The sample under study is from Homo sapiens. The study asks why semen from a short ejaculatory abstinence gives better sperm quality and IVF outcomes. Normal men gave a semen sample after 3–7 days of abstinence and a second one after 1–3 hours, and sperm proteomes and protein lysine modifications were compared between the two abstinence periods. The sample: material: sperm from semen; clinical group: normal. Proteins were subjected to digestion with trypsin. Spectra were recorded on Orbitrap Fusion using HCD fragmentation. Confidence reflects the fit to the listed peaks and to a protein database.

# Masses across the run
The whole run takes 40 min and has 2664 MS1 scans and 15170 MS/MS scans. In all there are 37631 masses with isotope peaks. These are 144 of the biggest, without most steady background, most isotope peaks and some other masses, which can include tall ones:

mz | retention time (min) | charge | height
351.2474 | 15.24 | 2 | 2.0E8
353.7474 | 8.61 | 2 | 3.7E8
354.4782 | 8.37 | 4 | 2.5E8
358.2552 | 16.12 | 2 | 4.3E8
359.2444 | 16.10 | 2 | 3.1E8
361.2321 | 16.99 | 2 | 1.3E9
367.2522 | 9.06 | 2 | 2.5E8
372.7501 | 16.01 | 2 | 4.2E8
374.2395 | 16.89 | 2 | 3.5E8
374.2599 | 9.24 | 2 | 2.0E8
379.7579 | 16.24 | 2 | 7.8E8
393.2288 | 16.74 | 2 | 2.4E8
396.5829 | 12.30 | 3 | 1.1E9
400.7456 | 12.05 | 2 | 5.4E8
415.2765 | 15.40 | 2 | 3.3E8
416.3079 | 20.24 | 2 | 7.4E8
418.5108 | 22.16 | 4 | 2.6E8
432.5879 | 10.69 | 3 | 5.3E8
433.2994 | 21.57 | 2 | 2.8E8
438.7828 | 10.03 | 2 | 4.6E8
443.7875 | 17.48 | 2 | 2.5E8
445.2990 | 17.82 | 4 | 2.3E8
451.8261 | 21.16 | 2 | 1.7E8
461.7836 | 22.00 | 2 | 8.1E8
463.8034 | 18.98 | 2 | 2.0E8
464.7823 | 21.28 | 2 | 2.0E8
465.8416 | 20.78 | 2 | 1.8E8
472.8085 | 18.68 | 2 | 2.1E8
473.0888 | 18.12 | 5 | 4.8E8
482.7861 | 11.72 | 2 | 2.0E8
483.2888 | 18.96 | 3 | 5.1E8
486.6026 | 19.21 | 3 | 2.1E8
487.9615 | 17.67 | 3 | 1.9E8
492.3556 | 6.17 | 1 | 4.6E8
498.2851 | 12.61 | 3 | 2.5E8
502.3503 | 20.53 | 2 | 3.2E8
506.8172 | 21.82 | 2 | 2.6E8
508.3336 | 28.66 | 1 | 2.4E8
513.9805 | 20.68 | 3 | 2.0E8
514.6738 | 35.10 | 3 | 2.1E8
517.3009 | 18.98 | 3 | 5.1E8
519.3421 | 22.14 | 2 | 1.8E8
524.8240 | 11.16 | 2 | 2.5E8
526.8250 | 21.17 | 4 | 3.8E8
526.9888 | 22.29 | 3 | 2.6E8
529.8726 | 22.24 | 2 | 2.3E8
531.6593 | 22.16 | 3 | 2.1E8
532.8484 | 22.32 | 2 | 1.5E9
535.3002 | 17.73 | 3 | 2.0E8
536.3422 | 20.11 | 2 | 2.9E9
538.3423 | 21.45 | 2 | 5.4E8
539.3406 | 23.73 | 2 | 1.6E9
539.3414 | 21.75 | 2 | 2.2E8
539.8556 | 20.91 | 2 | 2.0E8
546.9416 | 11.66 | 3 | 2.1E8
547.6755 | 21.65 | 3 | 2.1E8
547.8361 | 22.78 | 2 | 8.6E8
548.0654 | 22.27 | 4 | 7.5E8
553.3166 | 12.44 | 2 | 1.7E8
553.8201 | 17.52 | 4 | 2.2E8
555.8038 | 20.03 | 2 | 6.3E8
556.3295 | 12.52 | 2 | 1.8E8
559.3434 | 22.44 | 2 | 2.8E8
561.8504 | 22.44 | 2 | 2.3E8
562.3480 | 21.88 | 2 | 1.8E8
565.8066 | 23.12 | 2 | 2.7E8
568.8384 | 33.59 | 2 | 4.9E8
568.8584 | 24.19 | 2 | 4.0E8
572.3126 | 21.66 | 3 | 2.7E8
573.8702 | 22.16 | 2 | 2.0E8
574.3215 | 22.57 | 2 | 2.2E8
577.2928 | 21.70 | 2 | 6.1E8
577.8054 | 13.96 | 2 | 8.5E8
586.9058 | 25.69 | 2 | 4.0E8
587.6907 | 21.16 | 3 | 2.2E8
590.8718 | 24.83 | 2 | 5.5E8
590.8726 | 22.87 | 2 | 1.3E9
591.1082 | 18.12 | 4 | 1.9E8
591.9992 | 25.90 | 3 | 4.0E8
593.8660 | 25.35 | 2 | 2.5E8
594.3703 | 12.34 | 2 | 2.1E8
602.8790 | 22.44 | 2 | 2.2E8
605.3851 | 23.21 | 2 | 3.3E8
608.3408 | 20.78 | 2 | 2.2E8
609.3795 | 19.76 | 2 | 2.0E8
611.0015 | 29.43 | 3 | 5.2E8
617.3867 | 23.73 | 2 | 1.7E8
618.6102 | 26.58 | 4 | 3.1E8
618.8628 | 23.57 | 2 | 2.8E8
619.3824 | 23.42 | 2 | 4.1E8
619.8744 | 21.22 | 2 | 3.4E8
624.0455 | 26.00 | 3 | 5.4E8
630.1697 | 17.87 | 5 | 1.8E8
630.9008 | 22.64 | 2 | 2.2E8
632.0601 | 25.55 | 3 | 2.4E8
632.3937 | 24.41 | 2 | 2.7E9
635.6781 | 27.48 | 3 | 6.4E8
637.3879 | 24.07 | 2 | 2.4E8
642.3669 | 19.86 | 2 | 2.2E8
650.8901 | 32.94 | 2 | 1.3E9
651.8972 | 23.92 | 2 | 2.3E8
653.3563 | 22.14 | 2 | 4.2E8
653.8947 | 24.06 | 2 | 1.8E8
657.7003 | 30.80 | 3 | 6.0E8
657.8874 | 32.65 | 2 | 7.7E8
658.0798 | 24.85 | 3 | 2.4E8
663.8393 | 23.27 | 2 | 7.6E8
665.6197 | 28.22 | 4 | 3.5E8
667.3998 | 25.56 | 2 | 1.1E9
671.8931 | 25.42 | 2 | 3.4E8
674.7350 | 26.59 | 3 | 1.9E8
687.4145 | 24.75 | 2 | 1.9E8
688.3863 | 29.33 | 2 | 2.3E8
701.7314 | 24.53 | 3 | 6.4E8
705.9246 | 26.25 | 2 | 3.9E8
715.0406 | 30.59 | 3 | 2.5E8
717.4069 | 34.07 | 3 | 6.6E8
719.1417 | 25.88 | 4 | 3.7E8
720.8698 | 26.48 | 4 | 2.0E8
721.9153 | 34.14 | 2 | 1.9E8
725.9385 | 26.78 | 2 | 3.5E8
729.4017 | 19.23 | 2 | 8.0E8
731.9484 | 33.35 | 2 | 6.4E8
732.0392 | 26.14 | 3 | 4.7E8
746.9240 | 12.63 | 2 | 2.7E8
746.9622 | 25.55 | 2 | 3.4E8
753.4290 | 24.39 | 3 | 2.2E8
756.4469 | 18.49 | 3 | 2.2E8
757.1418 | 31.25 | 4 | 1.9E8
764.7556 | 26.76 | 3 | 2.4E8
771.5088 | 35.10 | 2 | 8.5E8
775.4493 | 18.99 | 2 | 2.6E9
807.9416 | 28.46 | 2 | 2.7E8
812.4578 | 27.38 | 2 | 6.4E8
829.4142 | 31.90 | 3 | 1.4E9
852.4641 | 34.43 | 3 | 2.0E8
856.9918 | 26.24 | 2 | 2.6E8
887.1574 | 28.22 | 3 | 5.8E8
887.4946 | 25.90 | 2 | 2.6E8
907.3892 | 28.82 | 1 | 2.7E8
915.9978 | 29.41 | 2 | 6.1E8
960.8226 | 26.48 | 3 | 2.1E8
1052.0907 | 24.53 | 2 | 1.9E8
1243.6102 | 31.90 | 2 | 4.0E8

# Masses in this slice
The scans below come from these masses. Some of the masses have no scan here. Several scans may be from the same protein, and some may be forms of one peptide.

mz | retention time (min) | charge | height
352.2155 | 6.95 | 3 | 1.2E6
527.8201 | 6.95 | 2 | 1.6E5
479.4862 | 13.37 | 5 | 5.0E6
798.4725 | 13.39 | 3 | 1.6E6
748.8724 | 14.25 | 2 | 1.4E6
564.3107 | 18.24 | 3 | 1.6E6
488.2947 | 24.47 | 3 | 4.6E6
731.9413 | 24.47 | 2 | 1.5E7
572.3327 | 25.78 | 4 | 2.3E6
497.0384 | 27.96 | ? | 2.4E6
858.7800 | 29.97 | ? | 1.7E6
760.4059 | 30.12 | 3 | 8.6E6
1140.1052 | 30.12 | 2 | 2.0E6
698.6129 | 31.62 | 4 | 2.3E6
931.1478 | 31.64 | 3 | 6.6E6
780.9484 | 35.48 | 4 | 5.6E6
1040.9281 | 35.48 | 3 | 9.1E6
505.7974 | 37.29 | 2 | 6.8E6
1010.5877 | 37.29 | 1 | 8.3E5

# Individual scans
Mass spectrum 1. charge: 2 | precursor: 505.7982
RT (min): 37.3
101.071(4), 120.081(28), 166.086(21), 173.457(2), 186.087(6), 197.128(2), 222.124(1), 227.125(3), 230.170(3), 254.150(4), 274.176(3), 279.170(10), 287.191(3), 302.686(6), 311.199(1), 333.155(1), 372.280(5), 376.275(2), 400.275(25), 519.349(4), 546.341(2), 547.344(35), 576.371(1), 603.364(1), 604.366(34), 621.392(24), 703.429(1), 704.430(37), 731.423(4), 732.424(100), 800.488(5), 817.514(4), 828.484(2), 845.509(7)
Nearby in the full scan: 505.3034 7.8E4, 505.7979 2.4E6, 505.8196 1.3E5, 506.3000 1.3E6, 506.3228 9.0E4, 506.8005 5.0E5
Peptide matches: {"[TMT6plex]-GLFGQLF": "99%"}
Peak annotations: 101.071 immonium Q; 120.081 immonium F; 166.086 y1; 186.087 GQ internal; 230.170 intact tag; 279.170 y2; 287.191 b1; 333.155 FGQ internal; 372.280 a2; 400.275 b2; 519.349 a3; 547.344 b3; 576.371 a4; 604.366 b4; 704.430 a5; 732.424 b5; 817.514 a6; 828.484 b6-NH3; 845.509 b6

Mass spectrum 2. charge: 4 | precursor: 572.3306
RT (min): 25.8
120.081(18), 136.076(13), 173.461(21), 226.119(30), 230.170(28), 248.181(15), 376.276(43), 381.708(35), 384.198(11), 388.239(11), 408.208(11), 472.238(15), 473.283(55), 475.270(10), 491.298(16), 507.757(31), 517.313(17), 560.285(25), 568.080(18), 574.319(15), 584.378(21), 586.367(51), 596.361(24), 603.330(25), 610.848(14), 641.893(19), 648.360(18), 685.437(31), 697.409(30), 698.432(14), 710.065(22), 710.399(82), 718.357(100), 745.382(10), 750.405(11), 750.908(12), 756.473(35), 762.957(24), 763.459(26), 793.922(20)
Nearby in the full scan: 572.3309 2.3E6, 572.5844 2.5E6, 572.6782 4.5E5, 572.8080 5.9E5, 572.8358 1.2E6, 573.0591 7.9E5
Peptide matches: {"[TMT6plex]-RFNDEIDK[TMT6plex]LTGYK[TMT6plex]": "99%"}
Peak annotations: 120.081 immonium F; 136.076 immonium Y; 230.170 intact tag; 376.276 y1; 381.708 b4(2+); 560.285 b7(2+); 568.080 precursor-NH3(4+); 584.378 y6(2+); 596.361 y3; 641.893 y7(2+); 697.409 y4; 698.432 y8(2+); 745.382 b4-NH3; 762.957 y9(2+); 763.459 y9(2+) iso1

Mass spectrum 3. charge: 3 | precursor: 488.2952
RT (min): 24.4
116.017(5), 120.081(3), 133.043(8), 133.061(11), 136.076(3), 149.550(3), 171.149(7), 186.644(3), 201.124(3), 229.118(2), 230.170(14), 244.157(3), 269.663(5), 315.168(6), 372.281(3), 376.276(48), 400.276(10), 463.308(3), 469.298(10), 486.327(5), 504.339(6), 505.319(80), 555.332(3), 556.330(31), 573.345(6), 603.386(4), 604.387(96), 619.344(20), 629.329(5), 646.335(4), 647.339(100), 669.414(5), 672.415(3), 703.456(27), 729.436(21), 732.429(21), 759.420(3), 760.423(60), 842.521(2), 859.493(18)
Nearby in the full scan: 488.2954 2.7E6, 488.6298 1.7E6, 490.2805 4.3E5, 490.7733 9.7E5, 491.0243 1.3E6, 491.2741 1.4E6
Peptide matches: {"[TMT6plex]-GISC[Carbamidomethyl]IVVEK[TMT6plex]": "99%"}
Peak annotations: 133.043 immonium C(cam); 201.124 IS internal; 229.118 VE internal; 230.170 intact tag; 244.157 y2-H2O(2+); 372.281 a2; 376.276 y1; 400.276 b2; 469.298 b3-H2O; 505.319 y2; 604.387 y3; 619.344 a4; 629.329 b4-H2O; 647.339 b4; 703.456 y4; 732.429 a5; 760.423 b5; 859.493 b6

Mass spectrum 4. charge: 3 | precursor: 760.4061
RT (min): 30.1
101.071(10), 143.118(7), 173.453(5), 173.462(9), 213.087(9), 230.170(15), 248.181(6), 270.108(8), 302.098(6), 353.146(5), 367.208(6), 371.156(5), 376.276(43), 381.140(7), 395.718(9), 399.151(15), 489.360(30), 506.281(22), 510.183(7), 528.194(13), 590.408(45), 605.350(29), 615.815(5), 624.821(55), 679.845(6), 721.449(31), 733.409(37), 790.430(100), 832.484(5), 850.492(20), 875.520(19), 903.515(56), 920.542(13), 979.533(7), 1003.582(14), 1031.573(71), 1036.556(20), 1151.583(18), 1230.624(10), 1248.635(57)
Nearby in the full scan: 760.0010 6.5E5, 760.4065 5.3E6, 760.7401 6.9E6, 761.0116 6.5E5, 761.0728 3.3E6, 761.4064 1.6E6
Peptide matches: {"[TMT6plex]-FEVQGLQPN[Deamidated]GEEMTLK[TMT6plex]": "99%"}
Peak annotations: 101.071 immonium Q; 213.087 PN[Deamidated] internal; 230.170 intact tag; 270.108 PN[Deamidated]G internal; 302.098 N[Deamidated]GE internal; 376.276 y1; 399.151 PN[Deamidated]GE internal; 489.360 y2; 506.281 b2; 528.194 PN[Deamidated]GEE internal; 590.408 y3; 605.350 b3; 615.815 y9-H2O(2+); 624.821 y9(2+); 679.845 y10-H2O(2+); 721.449 y4; 733.409 b4; 790.430 b5; 832.484 y5-H2O; 850.492 y5; 875.520 a6; 903.515 b6; 979.533 y6; 1003.582 a7; 1031.573 b7; 1036.556 y7; 1151.583 y8; 1230.624 y9-H2O; 1248.635 y9

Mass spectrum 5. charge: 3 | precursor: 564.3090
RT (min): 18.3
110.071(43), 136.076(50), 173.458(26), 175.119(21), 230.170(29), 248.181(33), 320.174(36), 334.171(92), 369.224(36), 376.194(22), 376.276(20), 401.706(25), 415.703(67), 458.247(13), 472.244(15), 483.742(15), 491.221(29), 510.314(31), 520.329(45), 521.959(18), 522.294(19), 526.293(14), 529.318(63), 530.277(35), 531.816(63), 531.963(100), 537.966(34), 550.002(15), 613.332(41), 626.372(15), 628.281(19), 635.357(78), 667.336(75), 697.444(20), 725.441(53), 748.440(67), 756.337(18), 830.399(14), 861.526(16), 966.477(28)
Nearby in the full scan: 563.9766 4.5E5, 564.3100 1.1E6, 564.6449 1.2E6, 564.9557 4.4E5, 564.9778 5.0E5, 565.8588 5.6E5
Peptide matches: {"[TMT6plex]-QGDHYILN[Deamidated]GSK[TMT6plex]": "99%"}
Peak annotations: 110.071 immonium H; 136.076 immonium Y; 230.170 intact tag; 334.171 b4(2+); 376.276 y1; 415.703 b5(2+); 472.244 b6(2+); 520.329 y3; 530.277 b3; 635.357 y4; 667.336 b4; 748.440 y5; 830.399 b5; 861.526 y6

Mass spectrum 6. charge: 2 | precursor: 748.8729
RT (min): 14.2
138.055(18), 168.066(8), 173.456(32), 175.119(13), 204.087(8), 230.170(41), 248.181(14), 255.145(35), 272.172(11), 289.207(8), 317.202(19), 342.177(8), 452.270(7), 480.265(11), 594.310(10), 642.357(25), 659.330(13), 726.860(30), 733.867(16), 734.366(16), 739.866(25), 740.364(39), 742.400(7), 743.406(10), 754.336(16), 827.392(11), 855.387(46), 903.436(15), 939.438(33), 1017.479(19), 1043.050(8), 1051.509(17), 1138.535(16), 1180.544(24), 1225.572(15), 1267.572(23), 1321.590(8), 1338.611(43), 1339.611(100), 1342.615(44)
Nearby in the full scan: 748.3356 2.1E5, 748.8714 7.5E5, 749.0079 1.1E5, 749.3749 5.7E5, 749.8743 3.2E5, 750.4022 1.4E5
Peptide matches: {"[TMT6plex]-SYNC[Carbamidomethyl]TPVSSPR": "99%"}
Peak annotations: 175.119 y1; 230.170 intact tag; 255.145 y2-NH3; 272.172 y2; 289.207 a1; 317.202 b1; 342.177 y3-NH3; 452.270 a2; 480.265 b2; 594.310 b3; 642.357 y6; 739.866 precursor-H2O(2+); 740.364 precursor-NH3(2+); 743.406 y7; 754.336 b4; 827.392 a5; 855.387 b5; 903.436 y8; 1017.479 y9; 1051.509 b7; 1138.535 b8; 1180.544 y10; 1225.572 b9

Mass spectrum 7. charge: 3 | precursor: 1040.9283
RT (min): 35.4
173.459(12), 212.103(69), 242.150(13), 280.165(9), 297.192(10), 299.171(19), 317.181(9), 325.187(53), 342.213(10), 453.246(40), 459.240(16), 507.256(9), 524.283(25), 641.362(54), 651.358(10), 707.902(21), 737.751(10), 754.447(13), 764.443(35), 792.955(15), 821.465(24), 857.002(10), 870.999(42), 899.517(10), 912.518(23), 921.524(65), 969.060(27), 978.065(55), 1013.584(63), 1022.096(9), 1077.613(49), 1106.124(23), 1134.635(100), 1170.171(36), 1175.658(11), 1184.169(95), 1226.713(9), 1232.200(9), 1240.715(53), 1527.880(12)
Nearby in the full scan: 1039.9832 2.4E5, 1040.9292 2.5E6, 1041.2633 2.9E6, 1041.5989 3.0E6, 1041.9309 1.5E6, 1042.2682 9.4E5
Peptide matches: {"[TMT6plex]-NDEELNK[TMT6plex]LLGGVTIAQGGVLPNIQAV": "99%"}
Peak annotations: 212.103 PN internal; 242.150 IQ internal; 299.171 y3-H2O; 317.181 y3; 325.187 LPN internal; 453.246 PNIQ internal; 459.240 b2; 524.283 PNIQA internal; 641.362 y6; 651.358 b7(2+); 707.902 b8(2+); 754.447 y7; 764.443 b9(2+); 792.955 b10(2+); 821.465 b11(2+); 870.999 b12(2+); 912.518 b13-H2O(2+); 921.524 b13(2+); 969.060 b14-H2O(2+); 978.065 b14(2+); 1013.584 b15(2+); 1077.613 b16(2+); 1106.124 b17(2+); 1134.635 b18(2+); 1175.658 b19-NH3(2+); 1184.169 b19(2+); 1232.200 b20-NH3(2+); 1240.715 b20(2+); 1527.880 b9

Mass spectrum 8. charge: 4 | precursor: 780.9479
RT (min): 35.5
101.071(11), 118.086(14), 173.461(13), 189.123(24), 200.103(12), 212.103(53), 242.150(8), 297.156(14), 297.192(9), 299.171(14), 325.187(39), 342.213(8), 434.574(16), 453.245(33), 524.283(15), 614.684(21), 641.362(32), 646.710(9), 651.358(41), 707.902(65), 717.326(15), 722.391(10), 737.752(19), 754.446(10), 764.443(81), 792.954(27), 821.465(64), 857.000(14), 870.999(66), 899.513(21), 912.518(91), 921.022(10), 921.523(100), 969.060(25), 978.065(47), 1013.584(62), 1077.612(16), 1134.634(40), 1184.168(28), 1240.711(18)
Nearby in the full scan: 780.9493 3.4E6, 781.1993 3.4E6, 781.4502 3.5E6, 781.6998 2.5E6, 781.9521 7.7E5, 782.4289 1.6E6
The same neutral mass as scan 7, at another charge and at about the same time. Recurring here: that scan's b14(2+), b15(2+), b16(2+), b18(2+), b19(2+), b20(2+), y6 and y7.
Peptide matches: {"[TMT6plex]-NDEELNK[TMT6plex]LLGGVTIAQGGVLPNIQAV": "99%"}
Peak annotations: 101.071 immonium Q; 118.086 y1; 189.123 y2; 200.103 AQ internal; 212.103 PN internal; 242.150 IQ internal; 299.171 y3-H2O; 325.187 LPN internal; 453.245 PNIQ internal; 524.283 PNIQA internal; 641.362 y6; 651.358 b7(2+); 707.902 b8(2+); 717.326 b4; 754.446 y7; 764.443 b9(2+); 792.954 b10(2+); 821.465 b11(2+); 870.999 b12(2+); 912.518 b13-H2O(2+); 921.523 b13(2+); 969.060 b14-H2O(2+); 978.065 b14(2+); 1013.584 b15(2+); 1077.612 b16(2+); 1134.634 b18(2+); 1184.168 b19(2+); 1240.711 b20(2+)

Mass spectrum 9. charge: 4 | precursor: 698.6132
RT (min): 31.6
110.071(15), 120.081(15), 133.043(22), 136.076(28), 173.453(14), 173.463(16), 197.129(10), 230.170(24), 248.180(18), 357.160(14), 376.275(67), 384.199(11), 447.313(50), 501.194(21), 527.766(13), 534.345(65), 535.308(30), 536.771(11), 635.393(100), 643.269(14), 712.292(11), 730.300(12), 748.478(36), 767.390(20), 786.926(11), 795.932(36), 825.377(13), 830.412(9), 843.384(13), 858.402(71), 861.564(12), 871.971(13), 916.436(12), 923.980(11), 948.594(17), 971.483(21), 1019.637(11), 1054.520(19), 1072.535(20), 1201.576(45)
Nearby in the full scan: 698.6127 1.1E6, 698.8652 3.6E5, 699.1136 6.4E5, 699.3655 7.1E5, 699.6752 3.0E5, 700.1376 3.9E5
Peptide matches: {"[TMT6plex]-FASYC[Carbamidomethyl]LTEPGSGSDAASLLTSAK[TMT6plex]": "99%"}
Peak annotations: 120.081 immonium F; 133.043 immonium C(cam); 136.076 immonium Y; 230.170 intact tag; 376.275 y1; 447.313 y2; 501.194 PGSGSD internal; 534.345 y3; 535.308 b3; 635.393 y4; 748.478 y5; 786.926 y15-H2O(2+); 795.932 y15(2+); 830.412 a5; 858.402 b5; 861.564 y6; 948.594 y7; 971.483 b6; 1019.637 y8; 1054.520 b7-H2O; 1072.535 b7; 1201.576 b8

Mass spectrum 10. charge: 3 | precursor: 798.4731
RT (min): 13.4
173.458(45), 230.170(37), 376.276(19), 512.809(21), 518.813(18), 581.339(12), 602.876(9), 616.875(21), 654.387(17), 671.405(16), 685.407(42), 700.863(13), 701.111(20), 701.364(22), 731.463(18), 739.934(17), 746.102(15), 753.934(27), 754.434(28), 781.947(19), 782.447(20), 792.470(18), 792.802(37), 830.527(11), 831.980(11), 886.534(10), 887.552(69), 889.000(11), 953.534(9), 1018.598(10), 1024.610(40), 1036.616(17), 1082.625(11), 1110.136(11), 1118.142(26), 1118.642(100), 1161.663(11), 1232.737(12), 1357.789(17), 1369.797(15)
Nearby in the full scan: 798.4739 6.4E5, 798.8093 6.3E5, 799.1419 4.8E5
Peptide matches: {"[TMT6plex]-GATYGK[TMT6plex]PVHHGVNQLK[TMT6plex]": "99%"}
Peak annotations: 230.170 intact tag; 376.276 y1; 512.809 y7(2+); 518.813 b6(2+); 581.339 y8(2+); 616.875 b8(2+); 685.407 b9(2+); 731.463 y4; 753.934 b10(2+); 754.434 b10(2+) iso1; 782.447 b11(2+); 792.470 precursor-H2O(3+); 792.802 precursor-NH3(3+); 830.527 y5; 831.980 b12(2+); 886.534 y12(2+); 887.552 y6; 889.000 b13(2+); 1018.598 y14(2+); 1024.610 y7; 1036.616 b6; 1161.663 y8; 1232.737 b8; 1357.789 y10; 1369.797 b9

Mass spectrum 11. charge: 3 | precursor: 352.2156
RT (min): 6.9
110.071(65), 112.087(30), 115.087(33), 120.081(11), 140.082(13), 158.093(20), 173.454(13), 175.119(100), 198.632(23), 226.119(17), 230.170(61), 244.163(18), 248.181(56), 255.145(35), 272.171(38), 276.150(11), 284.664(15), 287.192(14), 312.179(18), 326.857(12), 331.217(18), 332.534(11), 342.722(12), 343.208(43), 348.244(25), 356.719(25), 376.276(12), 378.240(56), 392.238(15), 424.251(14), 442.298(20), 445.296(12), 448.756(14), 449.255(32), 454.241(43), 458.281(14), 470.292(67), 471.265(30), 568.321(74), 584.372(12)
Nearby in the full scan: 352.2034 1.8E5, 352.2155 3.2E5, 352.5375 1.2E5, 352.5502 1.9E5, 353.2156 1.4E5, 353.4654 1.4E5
Peptide matches: {"[TMT6plex]-TRPQAPR": "99%"}
Peak annotations: 112.087 immonium R-NH3; 158.093 y1-NH3; 175.119 y1; 226.119 PQ internal; 230.170 intact tag; 244.163 b2(2+); 255.145 y2-NH3; 272.171 y2; 276.150 y5-NH3(2+); 284.664 y5(2+); 331.217 b1; 343.208 y3; 356.719 b4(2+); 392.238 b5(2+); 454.241 y4-NH3; 470.292 b2-NH3; 471.265 y4; 568.321 y5; 584.372 b3

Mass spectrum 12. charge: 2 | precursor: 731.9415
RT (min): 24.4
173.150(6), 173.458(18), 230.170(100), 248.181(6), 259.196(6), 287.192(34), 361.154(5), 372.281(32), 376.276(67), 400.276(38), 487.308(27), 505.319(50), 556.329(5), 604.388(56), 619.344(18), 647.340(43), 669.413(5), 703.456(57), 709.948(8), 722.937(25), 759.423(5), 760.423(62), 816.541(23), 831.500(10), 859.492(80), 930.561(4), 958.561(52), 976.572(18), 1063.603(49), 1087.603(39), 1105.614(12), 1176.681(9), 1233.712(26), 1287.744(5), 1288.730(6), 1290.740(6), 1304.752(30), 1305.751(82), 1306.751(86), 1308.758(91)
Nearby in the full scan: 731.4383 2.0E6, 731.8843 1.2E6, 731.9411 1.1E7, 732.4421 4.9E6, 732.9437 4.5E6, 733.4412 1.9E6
Same neutral mass as scan 3, at another charge and at about the same time. Recurring here: that scan's b2, b4, b5, b6, y1, y2, y3 and y4.
Peptide matches: {"[TMT6plex]-GISC[Carbamidomethyl]IVVEK[TMT6plex]": "99%"}
Peak annotations: 230.170 intact tag; 259.196 a1; 287.192 b1; 361.154 ISC[Carbamidomethyl] internal; 372.281 a2; 376.276 y1; 400.276 b2; 487.308 b3; 505.319 y2; 604.388 y3; 619.344 a4; 647.340 b4; 703.456 y4; 722.937 precursor-H2O(2+); 760.423 b5; 816.541 y5; 831.500 a6; 859.492 b6; 930.561 a7; 958.561 b7; 976.572 y6; 1063.603 y7; 1087.603 b8; 1176.681 y8

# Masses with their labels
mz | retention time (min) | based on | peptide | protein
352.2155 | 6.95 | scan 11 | [TMT6plex]-TRPQAPR | LNPK
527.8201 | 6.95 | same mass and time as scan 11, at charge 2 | [TMT6plex]-TRPQAPR | LNPK
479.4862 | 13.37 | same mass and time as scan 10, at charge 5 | [TMT6plex]-GATYGK[TMT6plex]PVHHGVNQLK[TMT6plex] | RPL15
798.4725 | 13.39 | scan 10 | [TMT6plex]-GATYGK[TMT6plex]PVHHGVNQLK[TMT6plex] | RPL15
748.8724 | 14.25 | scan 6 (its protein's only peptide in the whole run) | [TMT6plex]-SYNC[Carbamidomethyl]TPVSSPR | RPTOR (rests on one peptide)
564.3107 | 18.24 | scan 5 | [TMT6plex]-QGDHYILN[Deamidated]GSK[TMT6plex] | ACAD8
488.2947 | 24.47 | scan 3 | [TMT6plex]-GISC[Carbamidomethyl]IVVEK[TMT6plex] | ACAD8
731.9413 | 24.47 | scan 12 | [TMT6plex]-GISC[Carbamidomethyl]IVVEK[TMT6plex] | ACAD8
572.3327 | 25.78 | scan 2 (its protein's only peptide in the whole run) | [TMT6plex]-RFNDEIDK[TMT6plex]LTGYK[TMT6plex] | PDE11A (rests on one peptide)
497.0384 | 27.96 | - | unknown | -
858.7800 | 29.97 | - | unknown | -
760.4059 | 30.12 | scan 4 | [TMT6plex]-FEVQGLQPN[Deamidated]GEEMTLK[TMT6plex] | UBA1
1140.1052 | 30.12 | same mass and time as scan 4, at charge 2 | [TMT6plex]-FEVQGLQPN[Deamidated]GEEMTLK[TMT6plex] | UBA1
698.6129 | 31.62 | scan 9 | [TMT6plex]-FASYC[Carbamidomethyl]LTEPGSGSDAASLLTSAK[TMT6plex] | ACAD8
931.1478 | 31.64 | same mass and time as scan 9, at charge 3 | [TMT6plex]-FASYC[Carbamidomethyl]LTEPGSGSDAASLLTSAK[TMT6plex] | ACAD8
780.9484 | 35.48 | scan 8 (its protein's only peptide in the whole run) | [TMT6plex]-NDEELNK[TMT6plex]LLGGVTIAQGGVLPNIQAV | H2AX (or a close relative) (rests on one peptide)
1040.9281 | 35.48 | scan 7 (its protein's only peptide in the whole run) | [TMT6plex]-NDEELNK[TMT6plex]LLGGVTIAQGGVLPNIQAV | H2AX (or a close relative) (rests on one peptide)
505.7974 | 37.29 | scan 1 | [TMT6plex]-GLFGQLF | UBA1
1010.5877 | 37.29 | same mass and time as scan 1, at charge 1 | [TMT6plex]-GLFGQLF | UBA1

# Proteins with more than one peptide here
- Scans 1 and 4: 2 peptides of Ubiquitin-like modifier-activating enzyme 1 (UBA1, P22314). These scans cover residues 193-199 and 958-973 of its 1058 residues.
- Scans 3, 5, 9 and 12: 3 peptides of Isobutyryl-CoA dehydrogenase, mitochondrial (ACAD8, Q9UKU7). These scans cover residues 155-177, 179-189 and 214-222 of its 415 residues.